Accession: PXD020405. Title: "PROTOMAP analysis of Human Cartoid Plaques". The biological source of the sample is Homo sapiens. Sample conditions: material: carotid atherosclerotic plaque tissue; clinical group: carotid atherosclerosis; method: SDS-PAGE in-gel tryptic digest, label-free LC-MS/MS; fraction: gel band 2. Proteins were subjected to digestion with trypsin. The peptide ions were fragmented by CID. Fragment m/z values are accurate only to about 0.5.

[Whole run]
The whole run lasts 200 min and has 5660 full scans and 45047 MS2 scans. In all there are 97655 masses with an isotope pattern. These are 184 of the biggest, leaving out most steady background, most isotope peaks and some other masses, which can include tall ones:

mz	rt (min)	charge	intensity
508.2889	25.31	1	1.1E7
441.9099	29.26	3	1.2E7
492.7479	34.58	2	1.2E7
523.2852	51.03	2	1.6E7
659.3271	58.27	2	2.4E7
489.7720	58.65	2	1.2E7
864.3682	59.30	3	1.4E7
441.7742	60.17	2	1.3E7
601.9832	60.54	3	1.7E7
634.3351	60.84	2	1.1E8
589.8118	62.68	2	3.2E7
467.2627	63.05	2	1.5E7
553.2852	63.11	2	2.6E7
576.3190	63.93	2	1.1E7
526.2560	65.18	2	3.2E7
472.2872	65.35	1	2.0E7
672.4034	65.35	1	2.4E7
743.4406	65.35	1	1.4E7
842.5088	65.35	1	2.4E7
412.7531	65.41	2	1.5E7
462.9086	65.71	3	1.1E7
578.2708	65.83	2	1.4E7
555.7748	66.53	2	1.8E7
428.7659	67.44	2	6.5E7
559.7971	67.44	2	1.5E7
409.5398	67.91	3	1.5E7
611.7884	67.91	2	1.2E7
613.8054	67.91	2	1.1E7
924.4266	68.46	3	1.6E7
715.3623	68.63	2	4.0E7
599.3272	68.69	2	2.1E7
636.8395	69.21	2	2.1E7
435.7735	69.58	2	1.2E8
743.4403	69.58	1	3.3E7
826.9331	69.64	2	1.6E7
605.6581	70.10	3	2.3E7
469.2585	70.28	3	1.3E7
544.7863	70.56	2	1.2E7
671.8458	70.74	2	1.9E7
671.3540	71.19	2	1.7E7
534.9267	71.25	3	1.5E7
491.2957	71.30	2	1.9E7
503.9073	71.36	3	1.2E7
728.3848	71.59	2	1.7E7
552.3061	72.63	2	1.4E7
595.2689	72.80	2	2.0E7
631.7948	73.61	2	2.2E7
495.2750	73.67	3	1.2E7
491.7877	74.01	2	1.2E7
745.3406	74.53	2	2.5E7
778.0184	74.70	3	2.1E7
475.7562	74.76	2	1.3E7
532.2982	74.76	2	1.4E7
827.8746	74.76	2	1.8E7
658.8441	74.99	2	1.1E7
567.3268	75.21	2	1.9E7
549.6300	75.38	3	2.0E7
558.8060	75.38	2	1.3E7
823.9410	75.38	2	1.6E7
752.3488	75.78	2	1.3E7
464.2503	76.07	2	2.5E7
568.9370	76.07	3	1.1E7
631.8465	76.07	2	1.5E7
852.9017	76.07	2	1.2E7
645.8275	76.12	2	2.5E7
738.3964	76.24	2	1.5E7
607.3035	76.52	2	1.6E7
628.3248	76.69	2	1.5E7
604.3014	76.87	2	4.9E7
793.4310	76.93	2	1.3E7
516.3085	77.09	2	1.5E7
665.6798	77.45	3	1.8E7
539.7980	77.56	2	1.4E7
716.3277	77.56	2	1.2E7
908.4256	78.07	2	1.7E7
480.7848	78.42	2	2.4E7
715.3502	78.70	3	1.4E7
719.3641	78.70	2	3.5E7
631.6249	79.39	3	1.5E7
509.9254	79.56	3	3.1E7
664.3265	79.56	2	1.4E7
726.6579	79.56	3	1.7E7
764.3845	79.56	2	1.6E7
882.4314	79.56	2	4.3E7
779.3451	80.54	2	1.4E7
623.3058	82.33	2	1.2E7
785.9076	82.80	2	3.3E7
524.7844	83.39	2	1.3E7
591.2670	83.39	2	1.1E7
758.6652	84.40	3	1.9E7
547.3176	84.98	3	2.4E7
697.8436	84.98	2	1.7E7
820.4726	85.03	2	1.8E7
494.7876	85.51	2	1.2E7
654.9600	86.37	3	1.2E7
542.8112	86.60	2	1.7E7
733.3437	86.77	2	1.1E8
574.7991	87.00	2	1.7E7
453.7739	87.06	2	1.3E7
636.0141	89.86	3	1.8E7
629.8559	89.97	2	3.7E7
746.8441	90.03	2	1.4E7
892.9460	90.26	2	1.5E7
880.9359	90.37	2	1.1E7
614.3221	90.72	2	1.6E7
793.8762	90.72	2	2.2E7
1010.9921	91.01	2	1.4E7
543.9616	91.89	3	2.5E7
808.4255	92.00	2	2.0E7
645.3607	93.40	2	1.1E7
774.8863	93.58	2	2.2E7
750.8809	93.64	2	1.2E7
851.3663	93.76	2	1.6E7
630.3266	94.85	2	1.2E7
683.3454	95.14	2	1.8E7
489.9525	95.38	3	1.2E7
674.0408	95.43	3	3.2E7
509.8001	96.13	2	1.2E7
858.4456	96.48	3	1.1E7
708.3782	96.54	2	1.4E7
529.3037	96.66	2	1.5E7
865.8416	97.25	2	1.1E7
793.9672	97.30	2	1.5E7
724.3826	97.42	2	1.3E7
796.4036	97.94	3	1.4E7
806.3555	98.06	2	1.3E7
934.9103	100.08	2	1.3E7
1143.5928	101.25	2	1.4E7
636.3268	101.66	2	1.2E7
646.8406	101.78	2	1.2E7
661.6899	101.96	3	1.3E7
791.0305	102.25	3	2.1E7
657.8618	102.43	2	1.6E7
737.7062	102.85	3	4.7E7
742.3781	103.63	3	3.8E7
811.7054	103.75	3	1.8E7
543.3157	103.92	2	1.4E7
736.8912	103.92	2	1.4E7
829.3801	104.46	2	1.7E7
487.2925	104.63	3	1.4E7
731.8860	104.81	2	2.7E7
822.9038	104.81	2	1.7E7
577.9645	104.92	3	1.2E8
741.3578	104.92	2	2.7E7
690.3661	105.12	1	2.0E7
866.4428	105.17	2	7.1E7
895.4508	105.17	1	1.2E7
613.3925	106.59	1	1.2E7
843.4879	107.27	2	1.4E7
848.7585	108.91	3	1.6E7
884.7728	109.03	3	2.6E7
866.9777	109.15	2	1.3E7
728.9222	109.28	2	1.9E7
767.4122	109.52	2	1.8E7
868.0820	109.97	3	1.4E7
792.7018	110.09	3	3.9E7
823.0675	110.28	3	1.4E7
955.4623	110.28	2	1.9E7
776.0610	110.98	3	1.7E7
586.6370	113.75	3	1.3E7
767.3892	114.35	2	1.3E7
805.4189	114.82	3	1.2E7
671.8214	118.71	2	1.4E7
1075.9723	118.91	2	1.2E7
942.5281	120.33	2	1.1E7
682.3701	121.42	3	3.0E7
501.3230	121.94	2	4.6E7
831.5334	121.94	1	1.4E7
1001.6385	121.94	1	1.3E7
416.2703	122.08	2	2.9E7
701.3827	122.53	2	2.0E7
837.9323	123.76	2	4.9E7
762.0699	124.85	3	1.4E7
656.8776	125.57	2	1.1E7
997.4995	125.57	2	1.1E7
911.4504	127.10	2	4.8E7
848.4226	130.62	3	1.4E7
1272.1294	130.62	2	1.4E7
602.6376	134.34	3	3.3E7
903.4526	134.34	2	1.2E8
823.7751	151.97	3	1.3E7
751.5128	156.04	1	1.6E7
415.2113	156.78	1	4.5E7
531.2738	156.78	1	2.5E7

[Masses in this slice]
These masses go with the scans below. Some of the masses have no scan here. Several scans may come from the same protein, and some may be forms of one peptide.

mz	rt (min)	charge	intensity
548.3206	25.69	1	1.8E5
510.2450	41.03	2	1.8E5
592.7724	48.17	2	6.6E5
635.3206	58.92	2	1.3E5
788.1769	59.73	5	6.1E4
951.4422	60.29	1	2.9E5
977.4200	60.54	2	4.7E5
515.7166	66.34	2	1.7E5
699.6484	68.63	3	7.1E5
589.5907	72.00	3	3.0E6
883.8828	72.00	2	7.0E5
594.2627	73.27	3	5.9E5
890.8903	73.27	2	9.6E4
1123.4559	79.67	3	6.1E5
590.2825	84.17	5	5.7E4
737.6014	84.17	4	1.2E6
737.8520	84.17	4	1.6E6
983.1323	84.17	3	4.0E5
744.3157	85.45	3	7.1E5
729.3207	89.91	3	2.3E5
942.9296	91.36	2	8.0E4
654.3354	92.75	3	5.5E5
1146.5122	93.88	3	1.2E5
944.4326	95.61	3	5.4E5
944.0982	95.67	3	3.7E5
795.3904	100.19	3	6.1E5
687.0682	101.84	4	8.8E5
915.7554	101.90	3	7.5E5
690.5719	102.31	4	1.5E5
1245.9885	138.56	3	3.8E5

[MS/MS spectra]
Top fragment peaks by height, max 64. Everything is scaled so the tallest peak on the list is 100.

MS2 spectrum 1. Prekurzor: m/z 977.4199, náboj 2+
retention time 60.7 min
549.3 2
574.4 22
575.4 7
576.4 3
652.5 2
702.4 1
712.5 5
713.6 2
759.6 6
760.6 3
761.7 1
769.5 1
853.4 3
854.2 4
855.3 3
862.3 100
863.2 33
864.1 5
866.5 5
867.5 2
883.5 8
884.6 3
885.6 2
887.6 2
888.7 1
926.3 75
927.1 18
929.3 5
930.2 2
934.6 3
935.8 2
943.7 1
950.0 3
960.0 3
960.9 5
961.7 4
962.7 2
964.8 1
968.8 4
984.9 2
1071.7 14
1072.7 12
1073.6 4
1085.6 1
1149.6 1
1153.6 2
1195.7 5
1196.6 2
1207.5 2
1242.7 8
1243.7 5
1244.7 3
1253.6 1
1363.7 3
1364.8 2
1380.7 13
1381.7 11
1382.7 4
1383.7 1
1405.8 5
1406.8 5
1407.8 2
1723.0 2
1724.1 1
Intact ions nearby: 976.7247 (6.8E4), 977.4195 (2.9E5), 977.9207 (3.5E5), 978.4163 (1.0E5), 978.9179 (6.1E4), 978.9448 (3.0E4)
ID: C(cam)APGYYGNPSQGQPC(pam)QR (70%)
Source protein: Basement membrane-specific heparan sulfate proteoglycan core protein (HSPG2, P98160), if the peptide is right
Peaks accounted for:
b5: 549.3
y4: 574.4
y4 isotope: 575.4
b6: 712.5
b6 isotope: 713.6
y6: 759.6
y6 isotope: 760.6
y15²⁺: 862.3
b8-NH3: 866.5
b8-NH3 isotope: 867.5
b8: 883.5
b8 isotope: 884.6
y7: 887.6
y7 isotope: 888.7
prec-H2O²⁺: 968.8
y9: 1071.7
y9 isotope: 1072.7
b11: 1195.7
b11 isotope: 1196.6
y11: 1242.7
y11 isotope: 1243.7
b13-NH3: 1363.7
b13-NH3 isotope: 1364.8
b13: 1380.7
b13 isotope: 1381.7
y12: 1405.8
y12 isotope: 1406.8

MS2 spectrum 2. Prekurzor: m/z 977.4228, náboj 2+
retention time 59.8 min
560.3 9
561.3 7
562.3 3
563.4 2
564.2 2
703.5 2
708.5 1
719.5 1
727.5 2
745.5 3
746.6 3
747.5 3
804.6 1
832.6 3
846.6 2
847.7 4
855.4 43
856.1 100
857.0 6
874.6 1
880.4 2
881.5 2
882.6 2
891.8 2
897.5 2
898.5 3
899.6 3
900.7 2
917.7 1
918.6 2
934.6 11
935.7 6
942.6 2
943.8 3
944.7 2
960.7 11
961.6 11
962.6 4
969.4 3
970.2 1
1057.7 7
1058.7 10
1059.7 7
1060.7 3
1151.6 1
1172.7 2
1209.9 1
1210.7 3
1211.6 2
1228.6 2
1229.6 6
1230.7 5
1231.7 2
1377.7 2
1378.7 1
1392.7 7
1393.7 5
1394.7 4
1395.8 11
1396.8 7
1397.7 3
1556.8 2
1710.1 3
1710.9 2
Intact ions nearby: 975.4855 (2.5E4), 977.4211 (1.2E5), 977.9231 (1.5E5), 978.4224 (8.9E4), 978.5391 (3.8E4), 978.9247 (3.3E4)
ID: C(pam)APGYYGNPSQGQPC(cam)QR (40%)
Source protein: Basement membrane-specific heparan sulfate proteoglycan core protein (HSPG2, P98160), if the peptide is right
Peaks accounted for:
y4: 560.3
b6-H2O: 708.5
y6-H2O: 727.5
y6: 745.5
y15²⁺ or y7-H2O: 855.4
b8: 897.5
y8-H2O: 942.6
y8: 960.7
y9: 1057.7
y11-H2O: 1210.7
b13: 1394.7

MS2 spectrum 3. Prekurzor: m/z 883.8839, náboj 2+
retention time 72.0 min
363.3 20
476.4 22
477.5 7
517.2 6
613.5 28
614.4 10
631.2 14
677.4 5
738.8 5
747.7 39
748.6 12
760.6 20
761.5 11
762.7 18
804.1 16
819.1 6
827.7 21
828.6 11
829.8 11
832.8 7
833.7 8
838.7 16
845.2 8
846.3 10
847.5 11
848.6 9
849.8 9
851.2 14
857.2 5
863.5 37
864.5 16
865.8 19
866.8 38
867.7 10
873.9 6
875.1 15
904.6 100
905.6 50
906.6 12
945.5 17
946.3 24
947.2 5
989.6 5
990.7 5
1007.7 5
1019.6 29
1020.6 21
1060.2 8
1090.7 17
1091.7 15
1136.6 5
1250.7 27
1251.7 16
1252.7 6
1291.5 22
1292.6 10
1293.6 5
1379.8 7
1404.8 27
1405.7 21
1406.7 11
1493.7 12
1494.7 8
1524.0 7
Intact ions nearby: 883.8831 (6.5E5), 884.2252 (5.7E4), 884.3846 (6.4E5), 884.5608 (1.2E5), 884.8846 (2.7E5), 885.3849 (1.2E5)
ID: LC(cam)NEC(cam)ADGSFHLSTR (99%)
Source protein: Basement membrane-specific heparan sulfate proteoglycan core protein (HSPG2, P98160)
Peaks accounted for:
y3: 363.3
y4: 476.4
y4 isotope: 477.5
b4: 517.2
y5: 613.5
y5 isotope: 614.4
b5: 677.4
y13²⁺: 747.7
y6: 760.6
y6 isotope: 761.5
y14²⁺: 827.7
b7-NH3: 846.3
y7: 847.5
b7: 863.5
b7 isotope: 864.5
prec-H2O²⁺: 875.1
y8: 904.6
y8 isotope: 905.6
b9-H2O: 989.6
b9: 1007.7
y9: 1019.6
y9 isotope: 1020.6
y10: 1090.7
y10 isotope: 1091.7
b10-H2O: 1136.6
y11: 1250.7
y11 isotope: 1251.7
b11: 1291.5
b11 isotope: 1292.6
y12: 1379.8
b12: 1404.8
b12 isotope: 1405.7
y13: 1493.7
y13 isotope: 1494.7

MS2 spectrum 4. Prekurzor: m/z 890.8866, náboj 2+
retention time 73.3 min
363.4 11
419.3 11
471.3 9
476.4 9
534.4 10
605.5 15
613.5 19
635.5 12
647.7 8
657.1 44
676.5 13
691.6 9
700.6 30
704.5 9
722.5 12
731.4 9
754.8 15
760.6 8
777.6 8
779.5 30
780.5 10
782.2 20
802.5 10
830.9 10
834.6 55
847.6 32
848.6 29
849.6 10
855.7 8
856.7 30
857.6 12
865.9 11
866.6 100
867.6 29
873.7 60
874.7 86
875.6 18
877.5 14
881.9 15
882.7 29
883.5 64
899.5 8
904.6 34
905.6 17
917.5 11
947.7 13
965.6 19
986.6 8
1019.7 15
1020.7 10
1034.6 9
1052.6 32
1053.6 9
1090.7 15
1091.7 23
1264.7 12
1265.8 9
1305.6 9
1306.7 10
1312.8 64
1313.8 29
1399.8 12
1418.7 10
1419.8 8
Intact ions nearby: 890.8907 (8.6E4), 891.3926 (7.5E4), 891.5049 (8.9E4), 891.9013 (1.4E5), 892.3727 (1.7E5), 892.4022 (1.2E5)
Relative to scan 3, the neutral mass is about 14.01 Da heavier. Recurring here: that scan's y3, y4, y5, y6, y7, y8, y9 and y10. Shifted by that mass, divided by the ion's charge: scan 3's b7 to 877.5, b11 to 1305.6, b12 to 1418.7, y11 to 1264.7, y13²⁺ to 754.8.
ID: LC(cam)NEC(pam)ADGSFHLSTR (90%)
Source protein: Basement membrane-specific heparan sulfate proteoglycan core protein (HSPG2, P98160)
Peaks accounted for:
y3: 363.4
y4: 476.4
y5: 613.5
y13²⁺: 754.8
y6: 760.6
y14²⁺: 834.6
y7: 847.6
b7: 877.5
prec-H2O²⁺: 881.9
y8: 904.6
y8 isotope: 905.6
b8-NH3: 917.5
y9: 1019.7
y9 isotope: 1020.7
y10: 1090.7
y11: 1264.7
y11 isotope: 1265.8
b11: 1305.6
b12: 1418.7
b12 isotope: 1419.8

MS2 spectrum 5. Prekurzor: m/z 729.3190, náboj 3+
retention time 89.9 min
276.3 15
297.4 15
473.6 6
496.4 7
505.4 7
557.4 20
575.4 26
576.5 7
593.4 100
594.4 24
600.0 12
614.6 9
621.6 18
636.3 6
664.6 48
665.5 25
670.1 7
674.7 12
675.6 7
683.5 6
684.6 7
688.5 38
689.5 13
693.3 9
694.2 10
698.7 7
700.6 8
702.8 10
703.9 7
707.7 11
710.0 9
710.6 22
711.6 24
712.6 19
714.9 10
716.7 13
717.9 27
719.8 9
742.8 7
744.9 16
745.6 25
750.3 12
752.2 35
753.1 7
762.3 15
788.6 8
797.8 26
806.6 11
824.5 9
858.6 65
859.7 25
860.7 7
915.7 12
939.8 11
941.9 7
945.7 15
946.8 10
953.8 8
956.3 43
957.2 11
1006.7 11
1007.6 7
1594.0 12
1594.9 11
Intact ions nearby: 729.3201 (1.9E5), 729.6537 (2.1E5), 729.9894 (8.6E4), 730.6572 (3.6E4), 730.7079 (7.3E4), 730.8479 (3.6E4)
ID: C(cam)PPGYIGLSC(pam)QDC(cam)APGYTR (70%)
Source protein: Basement membrane-specific heparan sulfate proteoglycan core protein (HSPG2, P98160), if the peptide is right
Peaks accounted for:
y2: 276.3
y5²⁺: 297.4
b9²⁺: 473.6
y4: 496.4
b5-H2O: 557.4
b5: 575.4
y5: 593.4
y5 isotope: 594.4
y10²⁺: 621.6
y6: 664.6
y6 isotope: 665.5
b6: 688.5
b6 isotope: 689.5
b7: 745.6
y13²⁺: 750.3
b14-H2O²⁺: 788.6
b14²⁺ or y14-H2O²⁺: 797.8
y14²⁺ or y7-H2O: 806.6
y7: 824.5
b8: 858.6
b8 isotope: 859.7
y8: 939.8
b9: 945.7
b9 isotope: 946.8
b17²⁺: 956.3
b18²⁺: 1006.7
b14: 1594.0
b14 isotope: 1594.9

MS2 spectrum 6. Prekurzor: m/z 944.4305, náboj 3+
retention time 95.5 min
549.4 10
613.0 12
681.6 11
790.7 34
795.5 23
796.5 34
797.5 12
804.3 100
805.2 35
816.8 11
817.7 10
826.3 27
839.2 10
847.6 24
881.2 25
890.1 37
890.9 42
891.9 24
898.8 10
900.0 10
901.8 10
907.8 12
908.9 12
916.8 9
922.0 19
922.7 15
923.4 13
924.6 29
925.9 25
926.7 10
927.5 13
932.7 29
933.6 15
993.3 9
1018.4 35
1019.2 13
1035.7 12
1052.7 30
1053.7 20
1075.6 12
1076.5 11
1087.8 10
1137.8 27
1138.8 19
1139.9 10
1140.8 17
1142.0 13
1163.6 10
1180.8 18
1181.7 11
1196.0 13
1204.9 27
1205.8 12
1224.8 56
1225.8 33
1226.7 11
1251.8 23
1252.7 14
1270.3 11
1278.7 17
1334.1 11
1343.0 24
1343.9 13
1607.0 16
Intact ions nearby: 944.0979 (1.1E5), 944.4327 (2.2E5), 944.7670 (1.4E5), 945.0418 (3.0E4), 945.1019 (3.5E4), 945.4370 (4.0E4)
ID: SFGTRPLSSGFSPEEAQQ(deam)QDEEFEK (40%); or SFGTRPLSSGFSPEEAQ(deam)QQDEEFEK (25%); or SFGTRPLSSGFSPEEAQQQDEEFEK as its M+1 isotope (10%); or SFGTRPLSSGFSPEEAQQQ(deam)DEEFEK (10%)
Source protein: 182 kDa tankyrase-1-binding protein (TNKS1BP1, Q9C0C2)
Peaks accounted for (top candidate):
b5: 549.4
b12²⁺: 613.0
y5: 681.6
b15²⁺: 790.7
y6: 796.5
y6 isotope: 797.5
y13²⁺: 804.3
b16²⁺: 826.3
y14-H2O²⁺: 839.2
b17-H2O²⁺: 881.2
b17²⁺: 890.1
y7: 924.6
b19²⁺: 1018.4
y8: 1053.7
b11: 1137.8
b11 isotope: 1138.8
b21²⁺: 1140.8
y9: 1181.7
b12: 1224.8
b12 isotope: 1225.8
y10: 1252.7
b23²⁺: 1278.7

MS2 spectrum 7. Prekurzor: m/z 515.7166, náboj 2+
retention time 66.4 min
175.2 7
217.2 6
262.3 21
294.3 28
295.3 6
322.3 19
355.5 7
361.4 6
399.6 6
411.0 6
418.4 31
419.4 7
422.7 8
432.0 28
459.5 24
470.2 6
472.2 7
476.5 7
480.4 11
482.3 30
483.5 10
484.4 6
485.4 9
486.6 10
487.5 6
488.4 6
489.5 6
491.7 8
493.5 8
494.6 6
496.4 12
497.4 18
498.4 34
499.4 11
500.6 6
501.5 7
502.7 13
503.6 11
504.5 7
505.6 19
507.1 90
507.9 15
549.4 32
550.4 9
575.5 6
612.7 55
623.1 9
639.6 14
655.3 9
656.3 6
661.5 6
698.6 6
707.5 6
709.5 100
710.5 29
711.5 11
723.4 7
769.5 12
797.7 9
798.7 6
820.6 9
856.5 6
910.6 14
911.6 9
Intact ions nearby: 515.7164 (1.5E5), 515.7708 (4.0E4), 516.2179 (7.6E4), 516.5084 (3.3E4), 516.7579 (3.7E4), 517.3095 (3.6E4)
ID: C(pam)FC(cam)MGVSR (75%)
Source protein: Basement membrane-specific heparan sulfate proteoglycan core protein (HSPG2, P98160), if the peptide is right
Peaks accounted for:
y1: 175.2
y2: 262.3
a2: 294.3
b2: 322.3
y6²⁺: 355.5
y3: 361.4
y4: 418.4
y4 isotope: 419.4
b3: 482.3
b3 isotope: 483.5
prec-H2O²⁺: 507.1
y5: 549.4
y5 isotope: 550.4
y6: 709.5
y6 isotope: 710.5
b6: 769.5

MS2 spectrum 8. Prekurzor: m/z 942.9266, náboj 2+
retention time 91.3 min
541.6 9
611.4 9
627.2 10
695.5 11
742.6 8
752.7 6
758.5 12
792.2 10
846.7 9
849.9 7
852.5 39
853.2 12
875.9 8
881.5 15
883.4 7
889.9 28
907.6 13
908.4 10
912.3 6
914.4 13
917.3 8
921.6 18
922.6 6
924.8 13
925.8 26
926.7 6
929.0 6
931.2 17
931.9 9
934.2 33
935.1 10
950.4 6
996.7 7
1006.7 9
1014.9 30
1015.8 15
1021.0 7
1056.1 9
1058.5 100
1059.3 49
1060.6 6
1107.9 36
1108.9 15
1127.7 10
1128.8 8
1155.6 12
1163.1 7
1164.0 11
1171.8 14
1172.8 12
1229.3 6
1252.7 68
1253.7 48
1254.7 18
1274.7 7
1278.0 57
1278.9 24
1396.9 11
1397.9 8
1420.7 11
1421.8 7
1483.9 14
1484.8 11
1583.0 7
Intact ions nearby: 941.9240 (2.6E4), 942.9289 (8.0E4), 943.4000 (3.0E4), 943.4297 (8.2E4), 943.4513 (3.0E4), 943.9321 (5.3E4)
ID: C(pam)QVSGSPPHYFYWSR (70%)
Source protein: Basement membrane-specific heparan sulfate proteoglycan core protein (HSPG2, P98160), if the peptide is right
Peaks accounted for:
y4: 611.4
y9²⁺: 627.2
y12²⁺: 742.6
y5: 758.5
y13²⁺: 792.2
y6: 921.6
y6 isotope: 922.6
prec-H2O²⁺: 934.2
y7: 1058.5
y7 isotope: 1059.3
b10: 1127.7
b10 isotope: 1128.8
y8: 1155.6
y9: 1252.7
y9 isotope: 1253.7
b11: 1274.7
y11: 1396.9
y11 isotope: 1397.9
b12-NH3: 1420.7
b12-NH3 isotope: 1421.8
y12: 1483.9
y12 isotope: 1484.8
y13: 1583.0

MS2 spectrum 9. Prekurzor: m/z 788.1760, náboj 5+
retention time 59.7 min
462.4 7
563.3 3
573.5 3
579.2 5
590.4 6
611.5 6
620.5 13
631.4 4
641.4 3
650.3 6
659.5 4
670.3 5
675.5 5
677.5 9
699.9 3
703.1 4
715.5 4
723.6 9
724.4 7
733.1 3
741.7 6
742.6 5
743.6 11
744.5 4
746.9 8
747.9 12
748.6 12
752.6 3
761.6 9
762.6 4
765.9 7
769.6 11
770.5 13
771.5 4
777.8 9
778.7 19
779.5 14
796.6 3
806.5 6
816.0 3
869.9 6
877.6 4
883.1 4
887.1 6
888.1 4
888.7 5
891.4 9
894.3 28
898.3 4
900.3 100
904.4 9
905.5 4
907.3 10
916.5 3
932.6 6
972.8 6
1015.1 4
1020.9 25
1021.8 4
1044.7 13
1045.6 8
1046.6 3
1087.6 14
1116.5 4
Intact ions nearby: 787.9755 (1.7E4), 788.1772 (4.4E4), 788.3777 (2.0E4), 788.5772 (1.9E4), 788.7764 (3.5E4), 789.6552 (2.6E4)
ID: EKPKEVAENQQNQSSDPEEEKGSQPPPAAESQSSLR as its M+1 isotope (45%); or EKPKEVAENQQN(deam)QSSDPEEEKGSQPPPAAESQSSLR (15%); or EKPKEVAEN(deam)QQNQSSDPEEEKGSQPPPAAESQSSLR (5%); or EKPKEVAENQQNQ(deam)SSDPEEEKGSQPPPAAESQSSLR (5%)
Source protein: Band 4.1-like protein 2 (EPB41L2, O43491), if the peptide is right
Peaks accounted for (top candidate):
y4: 462.4
y5: 590.4
y12²⁺: 620.5
y6-H2O: 659.5
y6: 677.5
b19³⁺: 723.6
y7: 806.5
y8: 877.6
b16²⁺: 907.3
b28³⁺: 1020.9
b30³⁺: 1087.6

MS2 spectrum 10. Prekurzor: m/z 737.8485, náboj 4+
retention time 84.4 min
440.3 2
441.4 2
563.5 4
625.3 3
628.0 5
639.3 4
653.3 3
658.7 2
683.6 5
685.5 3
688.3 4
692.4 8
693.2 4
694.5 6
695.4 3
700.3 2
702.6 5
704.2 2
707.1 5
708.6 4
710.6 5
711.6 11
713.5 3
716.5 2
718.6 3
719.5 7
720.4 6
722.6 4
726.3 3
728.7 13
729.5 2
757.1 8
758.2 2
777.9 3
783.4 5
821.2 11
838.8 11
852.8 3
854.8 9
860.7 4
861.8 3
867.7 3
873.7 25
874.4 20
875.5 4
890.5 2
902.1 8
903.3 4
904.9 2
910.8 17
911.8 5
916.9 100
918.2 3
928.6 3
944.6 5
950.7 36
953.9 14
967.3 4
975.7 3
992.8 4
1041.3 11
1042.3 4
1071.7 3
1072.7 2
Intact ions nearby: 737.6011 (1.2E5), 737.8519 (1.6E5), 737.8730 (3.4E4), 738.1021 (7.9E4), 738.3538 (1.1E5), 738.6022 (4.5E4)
ID: VTEGTIREEQ(deam)EYEEEVEEEPRPAAK (55%); or VTEGTIR(cit)EEQEYEEEVEEEPRPAAK (15%); or VTEGTIREEQEYEEEVEEEPRPAAK as its M+1 isotope (10%)
Source protein: Band 4.1-like protein 2 (EPB41L2, O43491), if the peptide is right
Peaks accounted for (top candidate):
y12²⁺: 692.4
y13²⁺: 757.1
y20³⁺: 821.2
y14²⁺ or b14-H2O²⁺: 838.8
y21³⁺: 854.8
y22³⁺: 873.7
y23³⁺: 916.9
y24³⁺: 950.7

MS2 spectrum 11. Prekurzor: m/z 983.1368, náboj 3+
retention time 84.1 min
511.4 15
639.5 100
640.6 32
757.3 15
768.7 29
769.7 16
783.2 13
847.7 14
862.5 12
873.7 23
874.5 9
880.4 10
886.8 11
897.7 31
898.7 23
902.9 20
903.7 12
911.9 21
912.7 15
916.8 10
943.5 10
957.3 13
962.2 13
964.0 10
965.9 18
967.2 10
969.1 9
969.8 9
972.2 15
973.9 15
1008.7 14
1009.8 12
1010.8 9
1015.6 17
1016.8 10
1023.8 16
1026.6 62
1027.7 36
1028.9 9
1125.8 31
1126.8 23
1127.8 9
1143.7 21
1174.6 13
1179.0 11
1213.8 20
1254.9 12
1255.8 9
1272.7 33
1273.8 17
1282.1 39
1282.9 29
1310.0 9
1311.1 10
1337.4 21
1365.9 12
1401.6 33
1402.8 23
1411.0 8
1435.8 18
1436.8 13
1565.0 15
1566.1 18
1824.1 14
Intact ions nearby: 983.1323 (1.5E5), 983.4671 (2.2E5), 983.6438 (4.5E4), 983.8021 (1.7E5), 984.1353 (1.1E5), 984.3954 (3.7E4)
ID: VTEGTIREEQEYEEEVEEEPRPAAK (99%)
Source protein: Band 4.1-like protein 2 (EPB41L2, O43491)
Peaks accounted for:
y6: 639.5
y6 isotope: 640.6
y7: 768.7
y7 isotope: 769.7
b13²⁺ or y19³⁺: 783.2
b14²⁺: 847.7
y22³⁺: 873.7
y8: 897.7
y23³⁺: 916.8
y16²⁺: 967.2
y9-H2O: 1008.7
y9-H2O isotope: 1009.8
b9: 1015.6
b9 isotope: 1016.8
y9: 1026.6
y9 isotope: 1027.7
y10: 1125.8
y10 isotope: 1126.8
b10: 1143.7
y11: 1254.9
y11 isotope: 1255.8
b11: 1272.7
b11 isotope: 1273.8
y22²⁺: 1310.0
b24²⁺: 1401.6
b12: 1435.8
b12 isotope: 1436.8

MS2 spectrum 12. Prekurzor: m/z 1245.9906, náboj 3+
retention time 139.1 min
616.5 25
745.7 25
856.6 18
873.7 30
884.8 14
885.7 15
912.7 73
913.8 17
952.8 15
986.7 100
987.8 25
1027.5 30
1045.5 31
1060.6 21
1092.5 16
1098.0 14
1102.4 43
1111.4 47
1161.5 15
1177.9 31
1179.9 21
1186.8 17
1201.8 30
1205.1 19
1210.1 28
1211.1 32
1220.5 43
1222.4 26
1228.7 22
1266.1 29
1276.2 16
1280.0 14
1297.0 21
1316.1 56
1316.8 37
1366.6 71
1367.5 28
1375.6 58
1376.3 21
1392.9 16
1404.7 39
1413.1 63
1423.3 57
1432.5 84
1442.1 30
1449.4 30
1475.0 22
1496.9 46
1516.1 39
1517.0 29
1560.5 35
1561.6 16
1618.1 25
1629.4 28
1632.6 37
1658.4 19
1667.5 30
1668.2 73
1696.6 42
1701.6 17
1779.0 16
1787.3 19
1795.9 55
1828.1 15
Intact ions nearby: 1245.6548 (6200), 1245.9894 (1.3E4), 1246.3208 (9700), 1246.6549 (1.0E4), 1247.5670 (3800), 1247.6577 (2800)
ID: VVEREEAVPEASPVTQ(deam)AGASVITVETVIQENVGAQK (40%); or VVEREEAVPEASPVTQAGASVITVETVIQENVGAQK as its M+1 isotope (35%)
The extra dalton could be deamidation or an isotope peak.
Source protein: Band 4.1-like protein 2 (EPB41L2, O43491), if the peptide is right
Peaks accounted for (top candidate):
y6: 616.5
y7: 745.7
y8-NH3: 856.6
y8: 873.7
b8: 912.7
b8 isotope: 913.8
b19-H2O²⁺: 952.8
y9: 986.7
y9 isotope: 987.8
b22-H2O²⁺: 1102.4
b22²⁺: 1111.4
y11: 1186.8
b24²⁺: 1211.1
b12: 1297.0
y12: 1316.1
y28²⁺: 1413.1
b28²⁺: 1432.5
b14-H2O: 1475.0
y14: 1516.1
y14 isotope: 1517.0
b31²⁺ or y32-H2O²⁺: 1618.1
b32²⁺: 1667.5

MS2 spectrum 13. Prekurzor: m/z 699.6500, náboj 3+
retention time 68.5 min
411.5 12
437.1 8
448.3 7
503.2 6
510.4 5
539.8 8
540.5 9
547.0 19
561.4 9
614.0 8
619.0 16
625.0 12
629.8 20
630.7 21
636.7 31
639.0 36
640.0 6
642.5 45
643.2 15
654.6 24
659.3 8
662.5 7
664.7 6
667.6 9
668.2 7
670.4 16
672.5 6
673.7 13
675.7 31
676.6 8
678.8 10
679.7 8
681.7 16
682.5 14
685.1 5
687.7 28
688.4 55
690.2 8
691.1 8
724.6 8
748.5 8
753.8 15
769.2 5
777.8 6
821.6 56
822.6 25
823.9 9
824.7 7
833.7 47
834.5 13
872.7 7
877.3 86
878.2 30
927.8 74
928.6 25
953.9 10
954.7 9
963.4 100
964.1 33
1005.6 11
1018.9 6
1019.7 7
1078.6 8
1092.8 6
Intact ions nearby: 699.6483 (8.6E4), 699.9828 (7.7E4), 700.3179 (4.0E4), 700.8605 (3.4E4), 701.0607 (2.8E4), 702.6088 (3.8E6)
ID: ATATSC(cam)RPC(cam)PC(pam)PYIDASR (75%)
Source protein: Basement membrane-specific heparan sulfate proteoglycan core protein (HSPG2, P98160), if the peptide is right
Peaks accounted for:
y7²⁺: 411.5
y4: 448.3
b9²⁺: 503.2
y9²⁺: 547.0
y5: 561.4
b11-H2O²⁺: 629.8
b11²⁺: 639.0
y16³⁺: 642.5
y11²⁺: 675.7
b12²⁺: 687.7
b7: 748.5
y12²⁺: 753.8
y7: 821.6
y7 isotope: 822.6
y13²⁺: 833.7
y14²⁺: 877.3
y15²⁺: 927.8
y16²⁺: 963.4
b9: 1005.6

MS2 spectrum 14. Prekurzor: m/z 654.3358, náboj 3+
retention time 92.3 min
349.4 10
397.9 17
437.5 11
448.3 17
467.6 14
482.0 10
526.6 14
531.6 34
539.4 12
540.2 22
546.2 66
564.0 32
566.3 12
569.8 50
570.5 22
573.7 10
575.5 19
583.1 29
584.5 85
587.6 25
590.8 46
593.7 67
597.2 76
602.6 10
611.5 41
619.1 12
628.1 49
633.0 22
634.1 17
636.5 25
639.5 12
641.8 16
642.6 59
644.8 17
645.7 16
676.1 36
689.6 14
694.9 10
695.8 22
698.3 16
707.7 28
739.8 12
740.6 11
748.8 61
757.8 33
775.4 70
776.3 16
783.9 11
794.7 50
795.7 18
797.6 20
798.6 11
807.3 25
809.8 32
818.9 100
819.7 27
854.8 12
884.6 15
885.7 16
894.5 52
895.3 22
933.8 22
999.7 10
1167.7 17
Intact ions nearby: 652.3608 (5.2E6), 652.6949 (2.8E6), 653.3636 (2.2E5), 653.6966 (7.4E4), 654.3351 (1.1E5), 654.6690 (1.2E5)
ID: LRLPQVSPADSGEYVC(cam)R(me) (65%); or LRLPQVSPADSGE(me)YVC(cam)R (20%)
The fragments leave the site open.
Source protein: Basement membrane-specific heparan sulfate proteoglycan core protein (HSPG2, P98160)
Peaks accounted for (top candidate):
y2: 349.4
b7²⁺: 397.9
y3: 448.3
b9²⁺: 482.0
b10²⁺: 539.4
b11²⁺: 583.1
y10²⁺: 584.5
b12-H2O²⁺: 602.6
y4: 611.5
y11²⁺: 628.1
b13²⁺: 676.1
b6-H2O: 689.6
b6: 707.7
b14²⁺: 757.8
b7: 794.7
b7 isotope: 795.7
y6: 797.6
y6 isotope: 798.6
b15²⁺: 807.3
y7: 884.6
y8: 999.7
y10: 1167.7

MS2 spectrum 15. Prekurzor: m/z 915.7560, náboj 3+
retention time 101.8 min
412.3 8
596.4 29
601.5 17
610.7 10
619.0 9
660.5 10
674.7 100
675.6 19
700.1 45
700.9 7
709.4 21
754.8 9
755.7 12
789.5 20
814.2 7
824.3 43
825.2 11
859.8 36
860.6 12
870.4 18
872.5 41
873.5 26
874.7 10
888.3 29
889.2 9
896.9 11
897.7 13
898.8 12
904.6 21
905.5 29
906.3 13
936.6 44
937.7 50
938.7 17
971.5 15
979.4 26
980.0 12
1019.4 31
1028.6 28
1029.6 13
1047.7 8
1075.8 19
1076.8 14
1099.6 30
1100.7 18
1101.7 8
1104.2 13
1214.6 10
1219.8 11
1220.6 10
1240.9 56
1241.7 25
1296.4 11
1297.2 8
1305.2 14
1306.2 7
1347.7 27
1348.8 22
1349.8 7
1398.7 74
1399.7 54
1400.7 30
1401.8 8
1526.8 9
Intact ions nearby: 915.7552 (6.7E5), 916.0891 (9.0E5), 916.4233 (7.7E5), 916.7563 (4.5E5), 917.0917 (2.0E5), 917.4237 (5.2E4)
ID: HQGSELHFPSVQPSDAGVYIC(cam)TC(cam)R (99%)
Source protein: Basement membrane-specific heparan sulfate proteoglycan core protein (HSPG2, P98160)
Peaks accounted for:
y4: 596.4
b11²⁺: 610.7
b12²⁺: 674.7
y12²⁺: 700.1
y5: 709.4
b7: 789.5
b15²⁺: 824.3
b16²⁺: 859.8
y23³⁺: 870.4
y6: 872.5
y6 isotope: 873.5
b17²⁺: 888.3
y16²⁺: 905.5
b8: 936.6
b18²⁺: 937.7
y7: 971.5
y17²⁺: 979.4
b19²⁺: 1019.4
y8: 1028.6
y8 isotope: 1029.6
y18²⁺: 1047.7
b20²⁺: 1075.8
y9: 1099.6
y9 isotope: 1100.7
y19²⁺: 1104.2
y10: 1214.6
b11: 1219.8
b11 isotope: 1220.6
y22²⁺: 1240.9
b12: 1347.7
b12 isotope: 1348.8
y12: 1398.7
y12 isotope: 1399.7
y13: 1526.8

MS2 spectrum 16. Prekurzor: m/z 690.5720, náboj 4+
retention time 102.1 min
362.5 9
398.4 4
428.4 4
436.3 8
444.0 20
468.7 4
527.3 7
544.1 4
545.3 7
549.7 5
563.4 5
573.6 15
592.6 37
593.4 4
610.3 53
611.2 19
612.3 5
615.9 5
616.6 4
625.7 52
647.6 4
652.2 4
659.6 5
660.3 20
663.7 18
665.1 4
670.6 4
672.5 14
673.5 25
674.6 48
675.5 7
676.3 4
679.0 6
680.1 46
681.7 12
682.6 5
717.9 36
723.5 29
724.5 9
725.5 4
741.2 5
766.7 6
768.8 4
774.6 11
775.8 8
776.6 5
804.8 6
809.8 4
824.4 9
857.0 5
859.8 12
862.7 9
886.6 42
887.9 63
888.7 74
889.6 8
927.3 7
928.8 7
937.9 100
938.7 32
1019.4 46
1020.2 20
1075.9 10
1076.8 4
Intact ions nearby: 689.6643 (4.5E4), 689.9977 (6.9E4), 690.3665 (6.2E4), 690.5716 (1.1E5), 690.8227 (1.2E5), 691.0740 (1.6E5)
Relative to scan 15, the neutral mass is about 14.01 Da heavier. The peaks in common include scan 15's b12²⁺, b15²⁺, b16²⁺, b17²⁺, b18²⁺, b19²⁺ and b20²⁺. Moved by the same mass: that scan's y4 to 610.3, y5 to 723.5, y6 to 886.6.
ID: HQGSELHFPSVQPSDAGVYIC(pam)TC(cam)R (90%)
Source protein: Basement membrane-specific heparan sulfate proteoglycan core protein (HSPG2, P98160)
Peaks accounted for:
y5²⁺: 362.5
y3: 436.3
y6²⁺: 444.0
b16³⁺: 573.6
b17³⁺: 592.6
y4: 610.3
y4 isotope: 611.2
b18³⁺: 625.7
b12²⁺: 674.6
b19³⁺: 680.1
y5: 723.5
y5 isotope: 724.5
b14²⁺: 766.7
b15²⁺: 824.4
b16²⁺: 859.8
b23³⁺: 862.7
y6: 886.6
b17²⁺: 887.9
b18²⁺: 937.9
b19²⁺: 1019.4
b20²⁺: 1075.9

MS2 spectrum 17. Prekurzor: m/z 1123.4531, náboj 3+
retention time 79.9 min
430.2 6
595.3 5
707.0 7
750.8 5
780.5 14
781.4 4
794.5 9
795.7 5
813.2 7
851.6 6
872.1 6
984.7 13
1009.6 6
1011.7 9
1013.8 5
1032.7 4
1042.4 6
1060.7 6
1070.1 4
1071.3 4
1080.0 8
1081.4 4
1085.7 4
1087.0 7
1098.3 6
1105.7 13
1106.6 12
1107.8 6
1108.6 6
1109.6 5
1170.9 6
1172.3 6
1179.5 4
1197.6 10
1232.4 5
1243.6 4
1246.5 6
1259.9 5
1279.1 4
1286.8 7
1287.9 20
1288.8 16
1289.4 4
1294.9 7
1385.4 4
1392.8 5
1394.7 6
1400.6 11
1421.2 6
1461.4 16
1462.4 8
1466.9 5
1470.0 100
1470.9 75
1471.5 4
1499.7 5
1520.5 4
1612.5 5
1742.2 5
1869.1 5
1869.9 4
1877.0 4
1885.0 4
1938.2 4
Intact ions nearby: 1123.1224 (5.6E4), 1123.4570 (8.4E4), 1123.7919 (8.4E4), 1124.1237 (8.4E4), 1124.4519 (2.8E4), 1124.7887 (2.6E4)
ID: DSQVPGPIGC(cam)NC(cam)DPQ(deam)GSVSSQC(cam)DAAGQC(cam)QC(cam)K (40%); or DSQVPGPIGC(cam)NC(cam)DPQGSVSSQ(deam)C(cam)DAAGQC(cam)QC(cam)K (30%); or DSQVPGPIGC(cam)N(deam)C(cam)DPQGSVSSQC(cam)DAAGQC(cam)QC(cam)K (5%); or DSQVPGPIGC(cam)NC(cam)DPQGSVSSQC(cam)DAAGQC(cam)QC(cam)K as its M+1 isotope (5%)
Source protein: Basement membrane-specific heparan sulfate proteoglycan core protein (HSPG2, P98160), if the peptide is right
Peaks accounted for (top candidate):
b4: 430.2
y4: 595.3
y12²⁺: 707.0
y6: 780.5
y6 isotope: 781.4
b8: 794.5
y16²⁺: 872.1
y18²⁺: 984.7
b10: 1011.7
b11-NH3: 1108.6
b11-NH3 isotope: 1109.6
y10: 1197.6
y23²⁺: 1287.9
y12-H2O: 1394.7
b13: 1400.6
y27-H2O²⁺: 1461.4
y27²⁺: 1470.0
y13: 1499.7

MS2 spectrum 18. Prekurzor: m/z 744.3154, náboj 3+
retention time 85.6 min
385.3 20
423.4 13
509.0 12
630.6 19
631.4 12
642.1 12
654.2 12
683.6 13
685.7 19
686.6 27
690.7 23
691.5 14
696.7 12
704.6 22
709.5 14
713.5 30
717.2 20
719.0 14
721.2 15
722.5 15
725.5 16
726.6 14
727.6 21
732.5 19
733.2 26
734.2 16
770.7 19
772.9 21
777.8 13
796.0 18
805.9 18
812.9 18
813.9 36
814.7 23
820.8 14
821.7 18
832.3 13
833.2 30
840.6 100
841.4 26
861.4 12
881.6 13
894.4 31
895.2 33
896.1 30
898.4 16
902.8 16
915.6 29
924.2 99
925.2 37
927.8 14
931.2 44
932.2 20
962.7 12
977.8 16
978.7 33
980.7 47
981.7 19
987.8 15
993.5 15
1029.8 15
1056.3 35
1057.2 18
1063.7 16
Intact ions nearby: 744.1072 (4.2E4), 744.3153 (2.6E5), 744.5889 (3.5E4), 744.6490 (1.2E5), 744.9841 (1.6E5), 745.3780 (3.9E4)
ID: C(pam)PIGYSGLSC(cam)ESC(cam)DAHFTR (70%)
Source protein: Basement membrane-specific heparan sulfate proteoglycan core protein (HSPG2, P98160), if the peptide is right
Peaks accounted for:
b3: 385.3
y3: 423.4
y10²⁺: 642.1
y14²⁺: 813.9
y15²⁺: 895.2
y16²⁺: 924.2
b17²⁺: 978.7
y17²⁺: 980.7
y8: 993.5

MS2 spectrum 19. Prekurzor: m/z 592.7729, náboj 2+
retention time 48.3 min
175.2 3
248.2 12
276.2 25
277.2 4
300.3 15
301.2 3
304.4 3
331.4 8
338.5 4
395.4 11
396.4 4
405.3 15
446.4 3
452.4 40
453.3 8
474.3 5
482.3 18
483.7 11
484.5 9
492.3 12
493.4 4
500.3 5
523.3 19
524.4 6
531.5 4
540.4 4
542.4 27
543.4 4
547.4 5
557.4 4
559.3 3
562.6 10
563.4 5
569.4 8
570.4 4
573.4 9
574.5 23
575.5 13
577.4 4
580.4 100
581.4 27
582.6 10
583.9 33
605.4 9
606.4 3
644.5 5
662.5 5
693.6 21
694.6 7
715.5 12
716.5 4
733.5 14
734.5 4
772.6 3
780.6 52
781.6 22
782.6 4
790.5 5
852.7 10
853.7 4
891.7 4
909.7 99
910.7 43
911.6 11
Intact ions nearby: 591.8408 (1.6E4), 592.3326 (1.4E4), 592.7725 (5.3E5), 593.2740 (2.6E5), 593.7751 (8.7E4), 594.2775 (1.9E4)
ID: TC(pam)ESLGAGGYR (90%)
Source protein: Basement membrane-specific heparan sulfate proteoglycan core protein (HSPG2, P98160)
Peaks accounted for:
y1: 175.2
a2: 248.2
b2: 276.2
y2: 338.5
y3: 395.4
y3 isotope: 396.4
b3: 405.3
y4: 452.4
y4 isotope: 453.3
b4-H2O: 474.3
b4: 492.3
b4 isotope: 493.4
y5: 523.3
y5 isotope: 524.4
y10²⁺: 542.4
a5: 577.4
y6: 580.4
y6 isotope: 581.4
prec-H2O²⁺: 583.9
b5: 605.4
b5 isotope: 606.4
b6-H2O: 644.5
b6: 662.5
y7: 693.6
y7 isotope: 694.6
b7-H2O: 715.5
b7-H2O isotope: 716.5
b7: 733.5
b7 isotope: 734.5
b8-H2O: 772.6
y8: 780.6
y8 isotope: 781.6
b8: 790.5
y9: 909.7
y9 isotope: 910.7

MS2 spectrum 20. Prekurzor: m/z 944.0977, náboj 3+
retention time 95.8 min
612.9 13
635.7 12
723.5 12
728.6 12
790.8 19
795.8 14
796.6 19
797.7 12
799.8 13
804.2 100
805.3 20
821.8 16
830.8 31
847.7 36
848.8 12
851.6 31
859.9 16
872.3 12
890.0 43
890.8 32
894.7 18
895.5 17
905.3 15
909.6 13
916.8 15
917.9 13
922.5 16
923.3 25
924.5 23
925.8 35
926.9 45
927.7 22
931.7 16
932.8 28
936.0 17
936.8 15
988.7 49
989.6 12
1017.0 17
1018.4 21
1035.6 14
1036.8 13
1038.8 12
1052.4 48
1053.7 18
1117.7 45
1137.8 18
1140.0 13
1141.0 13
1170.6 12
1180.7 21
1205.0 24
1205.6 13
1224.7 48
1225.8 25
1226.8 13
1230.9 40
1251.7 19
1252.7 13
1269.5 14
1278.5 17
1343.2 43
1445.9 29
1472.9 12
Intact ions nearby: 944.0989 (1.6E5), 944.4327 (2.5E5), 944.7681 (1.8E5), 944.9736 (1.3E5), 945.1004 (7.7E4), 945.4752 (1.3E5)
ID: SFGTRPLSSGFSPEEAQQQDEEFEK (90%)
Source protein: 182 kDa tankyrase-1-binding protein (TNKS1BP1, Q9C0C2)
Peaks accounted for:
b12²⁺: 612.9
b15²⁺: 790.8
y6: 796.6
y6 isotope: 797.7
y13²⁺: 804.2
y14²⁺: 847.7
b17²⁺: 890.0
b19²⁺: 1018.4
y8: 1052.4
b11: 1137.8
b21²⁺: 1140.0
y9: 1180.7
b22²⁺: 1205.0
b12: 1224.7
b12 isotope: 1225.8
y10: 1251.7
y10 isotope: 1252.7
b23²⁺: 1278.5

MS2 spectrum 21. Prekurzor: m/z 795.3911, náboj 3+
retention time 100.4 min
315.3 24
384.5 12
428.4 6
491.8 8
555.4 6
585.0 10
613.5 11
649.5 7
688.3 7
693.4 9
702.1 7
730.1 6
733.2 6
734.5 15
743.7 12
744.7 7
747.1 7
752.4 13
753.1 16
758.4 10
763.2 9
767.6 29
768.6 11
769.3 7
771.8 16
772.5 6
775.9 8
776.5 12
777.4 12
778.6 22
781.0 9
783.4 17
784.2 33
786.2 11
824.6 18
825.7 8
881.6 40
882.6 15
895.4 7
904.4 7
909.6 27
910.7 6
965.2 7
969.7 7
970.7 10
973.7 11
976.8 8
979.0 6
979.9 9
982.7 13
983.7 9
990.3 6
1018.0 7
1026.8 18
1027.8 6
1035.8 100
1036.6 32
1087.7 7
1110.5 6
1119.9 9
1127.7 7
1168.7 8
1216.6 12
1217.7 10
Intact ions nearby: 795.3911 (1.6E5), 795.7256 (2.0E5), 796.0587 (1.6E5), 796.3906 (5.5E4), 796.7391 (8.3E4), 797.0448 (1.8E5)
ID: C(pam)SATGSPTPTLEWTGGPGGQLPAK (65%)
Source protein: Basement membrane-specific heparan sulfate proteoglycan core protein (HSPG2, P98160), if the peptide is right
Peaks accounted for:
y3: 315.3
y8²⁺: 384.5
y4: 428.4
y12²⁺: 585.0
y6: 613.5
y13²⁺: 649.5
b13²⁺: 702.1
b14-H2O²⁺: 743.7
b14²⁺: 752.4
b8-H2O: 758.4
y8: 767.6
y8 isotope: 768.6
b8: 776.5
b15²⁺: 781.0
y9: 824.6
y9 isotope: 825.7
y10: 881.6
y10 isotope: 882.6
y18²⁺: 904.4
b20²⁺: 979.0
y11: 982.7
y11 isotope: 983.7
y21²⁺ or b21-H2O²⁺: 1026.8
b21²⁺: 1035.8
b11: 1087.7
b23²⁺: 1119.9
y12: 1168.7
b12: 1216.6
b12 isotope: 1217.7

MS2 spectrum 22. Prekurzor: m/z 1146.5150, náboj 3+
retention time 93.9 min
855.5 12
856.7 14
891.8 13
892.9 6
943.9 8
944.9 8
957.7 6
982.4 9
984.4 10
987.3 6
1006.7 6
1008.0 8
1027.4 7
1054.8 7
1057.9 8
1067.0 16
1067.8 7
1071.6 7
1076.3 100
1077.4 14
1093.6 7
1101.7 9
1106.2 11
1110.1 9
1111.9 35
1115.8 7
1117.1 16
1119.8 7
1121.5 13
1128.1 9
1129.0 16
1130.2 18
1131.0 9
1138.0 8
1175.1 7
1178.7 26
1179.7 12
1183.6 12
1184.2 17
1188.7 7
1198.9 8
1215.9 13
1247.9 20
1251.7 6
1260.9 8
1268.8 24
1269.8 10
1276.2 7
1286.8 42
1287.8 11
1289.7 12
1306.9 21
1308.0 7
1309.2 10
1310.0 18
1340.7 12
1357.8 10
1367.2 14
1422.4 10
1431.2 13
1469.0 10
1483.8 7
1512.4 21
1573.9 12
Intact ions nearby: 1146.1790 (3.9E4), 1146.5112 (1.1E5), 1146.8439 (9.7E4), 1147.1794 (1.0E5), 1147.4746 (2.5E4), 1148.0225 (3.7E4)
ID: EEGVSQQGQGAGSAPSGSGSSWVQGDDPSMSLTQK as its M+1 isotope (85%)
Source protein: 182 kDa tankyrase-1-binding protein (TNKS1BP1, Q9C0C2)
Peaks accounted for:
y8: 891.8
y8 isotope: 892.9
b9: 943.9
y19²⁺: 984.4
y9: 1006.7
b11-NH3: 1054.8
b11: 1071.6
y21²⁺: 1076.3
y22²⁺: 1111.9
b24²⁺: 1130.2
y11: 1178.7
y11 isotope: 1179.7
b13-NH3: 1198.9
b13: 1215.9
y26²⁺: 1247.9
b14-H2O: 1268.8
b14-H2O isotope: 1269.8
b14: 1286.8
b14 isotope: 1287.8
y12-NH3: 1289.7
y12: 1306.9
y12 isotope: 1308.0
b30-H2O²⁺: 1422.4

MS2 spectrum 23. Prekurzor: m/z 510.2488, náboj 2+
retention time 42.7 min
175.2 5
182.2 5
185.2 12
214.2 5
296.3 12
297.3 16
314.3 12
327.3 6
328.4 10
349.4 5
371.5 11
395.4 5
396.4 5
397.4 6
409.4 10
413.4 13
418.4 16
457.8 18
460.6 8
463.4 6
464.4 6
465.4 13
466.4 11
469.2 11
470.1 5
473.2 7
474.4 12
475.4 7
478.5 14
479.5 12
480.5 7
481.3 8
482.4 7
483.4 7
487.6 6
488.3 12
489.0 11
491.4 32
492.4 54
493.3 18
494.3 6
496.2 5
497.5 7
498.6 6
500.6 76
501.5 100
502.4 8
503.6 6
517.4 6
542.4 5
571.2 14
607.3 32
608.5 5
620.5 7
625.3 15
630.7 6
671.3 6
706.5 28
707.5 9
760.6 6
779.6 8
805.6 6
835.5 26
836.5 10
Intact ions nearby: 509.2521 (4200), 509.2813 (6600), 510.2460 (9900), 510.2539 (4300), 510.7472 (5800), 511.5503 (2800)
ID: ALEVEEC(pam)R (90%)
Source protein: Basement membrane-specific heparan sulfate proteoglycan core protein (HSPG2, P98160)
Peaks accounted for:
y1: 175.2
b2: 185.2
b3-H2O: 296.3
b3: 314.3
y2: 349.4
b4-H2O: 395.4
b4: 413.4
y6²⁺: 418.4
y3: 478.5
prec-H2O²⁺: 501.5
b5: 542.4
y4: 607.3
y4 isotope: 608.5
b6: 671.3
y5: 706.5
y5 isotope: 707.5
y6: 835.5
y6 isotope: 836.5

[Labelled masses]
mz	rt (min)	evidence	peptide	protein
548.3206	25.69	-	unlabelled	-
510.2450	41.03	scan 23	ALEVEEC(pam)R	HSPG2
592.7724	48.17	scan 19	TC(pam)ESLGAGGYR	HSPG2
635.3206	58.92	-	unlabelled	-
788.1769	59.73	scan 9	EKPKEVAENQQNQSSDPEEEKGSQPPPAAESQSSLR as its M+1 isotope (only a guess)	EPB41L2, if the peptide is right
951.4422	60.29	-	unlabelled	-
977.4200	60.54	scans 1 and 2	C(cam)APGYYGNPSQGQPC(pam)QR (uncertain)	HSPG2, if the peptide is right
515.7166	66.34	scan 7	C(pam)FC(cam)MGVSR (uncertain)	HSPG2, if the peptide is right
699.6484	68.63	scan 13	ATATSC(cam)RPC(cam)PC(pam)PYIDASR (uncertain)	HSPG2, if the peptide is right
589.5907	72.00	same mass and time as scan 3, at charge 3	LC(cam)NEC(cam)ADGSFHLSTR	HSPG2
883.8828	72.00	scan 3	LC(cam)NEC(cam)ADGSFHLSTR	HSPG2
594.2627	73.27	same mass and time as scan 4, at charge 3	LC(cam)NEC(pam)ADGSFHLSTR	HSPG2
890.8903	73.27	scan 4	LC(cam)NEC(pam)ADGSFHLSTR	HSPG2
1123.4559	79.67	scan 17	DSQVPGPIGC(cam)NC(cam)DPQ(deam)GSVSSQC(cam)DAAGQC(cam)QC(cam)K (only a guess)	HSPG2, if the peptide is right
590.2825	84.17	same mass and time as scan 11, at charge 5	VTEGTIREEQEYEEEVEEEPRPAAK	EPB41L2
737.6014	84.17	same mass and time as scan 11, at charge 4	VTEGTIREEQEYEEEVEEEPRPAAK	EPB41L2
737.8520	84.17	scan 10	VTEGTIREEQ(deam)EYEEEVEEEPRPAAK (uncertain)	EPB41L2, if the peptide is right
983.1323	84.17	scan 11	VTEGTIREEQEYEEEVEEEPRPAAK	EPB41L2
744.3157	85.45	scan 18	C(pam)PIGYSGLSC(cam)ESC(cam)DAHFTR (uncertain)	HSPG2, if the peptide is right
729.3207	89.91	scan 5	C(cam)PPGYIGLSC(pam)QDC(cam)APGYTR (uncertain)	HSPG2, if the peptide is right
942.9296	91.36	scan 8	C(pam)QVSGSPPHYFYWSR (uncertain)	HSPG2, if the peptide is right
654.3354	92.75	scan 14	LRLPQVSPADSGEYVC(cam)R(me) (site uncertain)	HSPG2
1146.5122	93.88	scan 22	EEGVSQQGQGAGSAPSGSGSSWVQGDDPSMSLTQK as its M+1 isotope	TNKS1BP1
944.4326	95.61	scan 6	SFGTRPLSSGFSPEEAQQ(deam)QDEEFEK (modification uncertain)	TNKS1BP1
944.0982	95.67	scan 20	SFGTRPLSSGFSPEEAQQQDEEFEK	TNKS1BP1
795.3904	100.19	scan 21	C(pam)SATGSPTPTLEWTGGPGGQLPAK (uncertain)	HSPG2, if the peptide is right
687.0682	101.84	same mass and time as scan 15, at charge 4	HQGSELHFPSVQPSDAGVYIC(cam)TC(cam)R	HSPG2
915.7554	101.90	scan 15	HQGSELHFPSVQPSDAGVYIC(cam)TC(cam)R	HSPG2
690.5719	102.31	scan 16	HQGSELHFPSVQPSDAGVYIC(pam)TC(cam)R	HSPG2
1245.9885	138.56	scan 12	VVEREEAVPEASPVTQ(deam)AGASVITVETVIQENVGAQK (only a guess)	EPB41L2, if the peptide is right

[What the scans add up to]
- Scans 3, 4, 14, 15, 16, 19 and 23: 5 peptides of Basement membrane-specific heparan sulfate proteoglycan core protein (HSPG2, P98160). These scans cover residues 902-916, 1524-1531, 1627-1637, 1726-1749 and 2102-2118 of its 4391 residues. Scans 1, 2, 5, 7, 8, 13, 17, 18 and 21 may belong here too.
- Scans 6, 20 and 22: 2 peptides of 182 kDa tankyrase-1-binding protein (TNKS1BP1, Q9C0C2). These scans cover residues 521-555 and 976-1000 of its 1729 residues.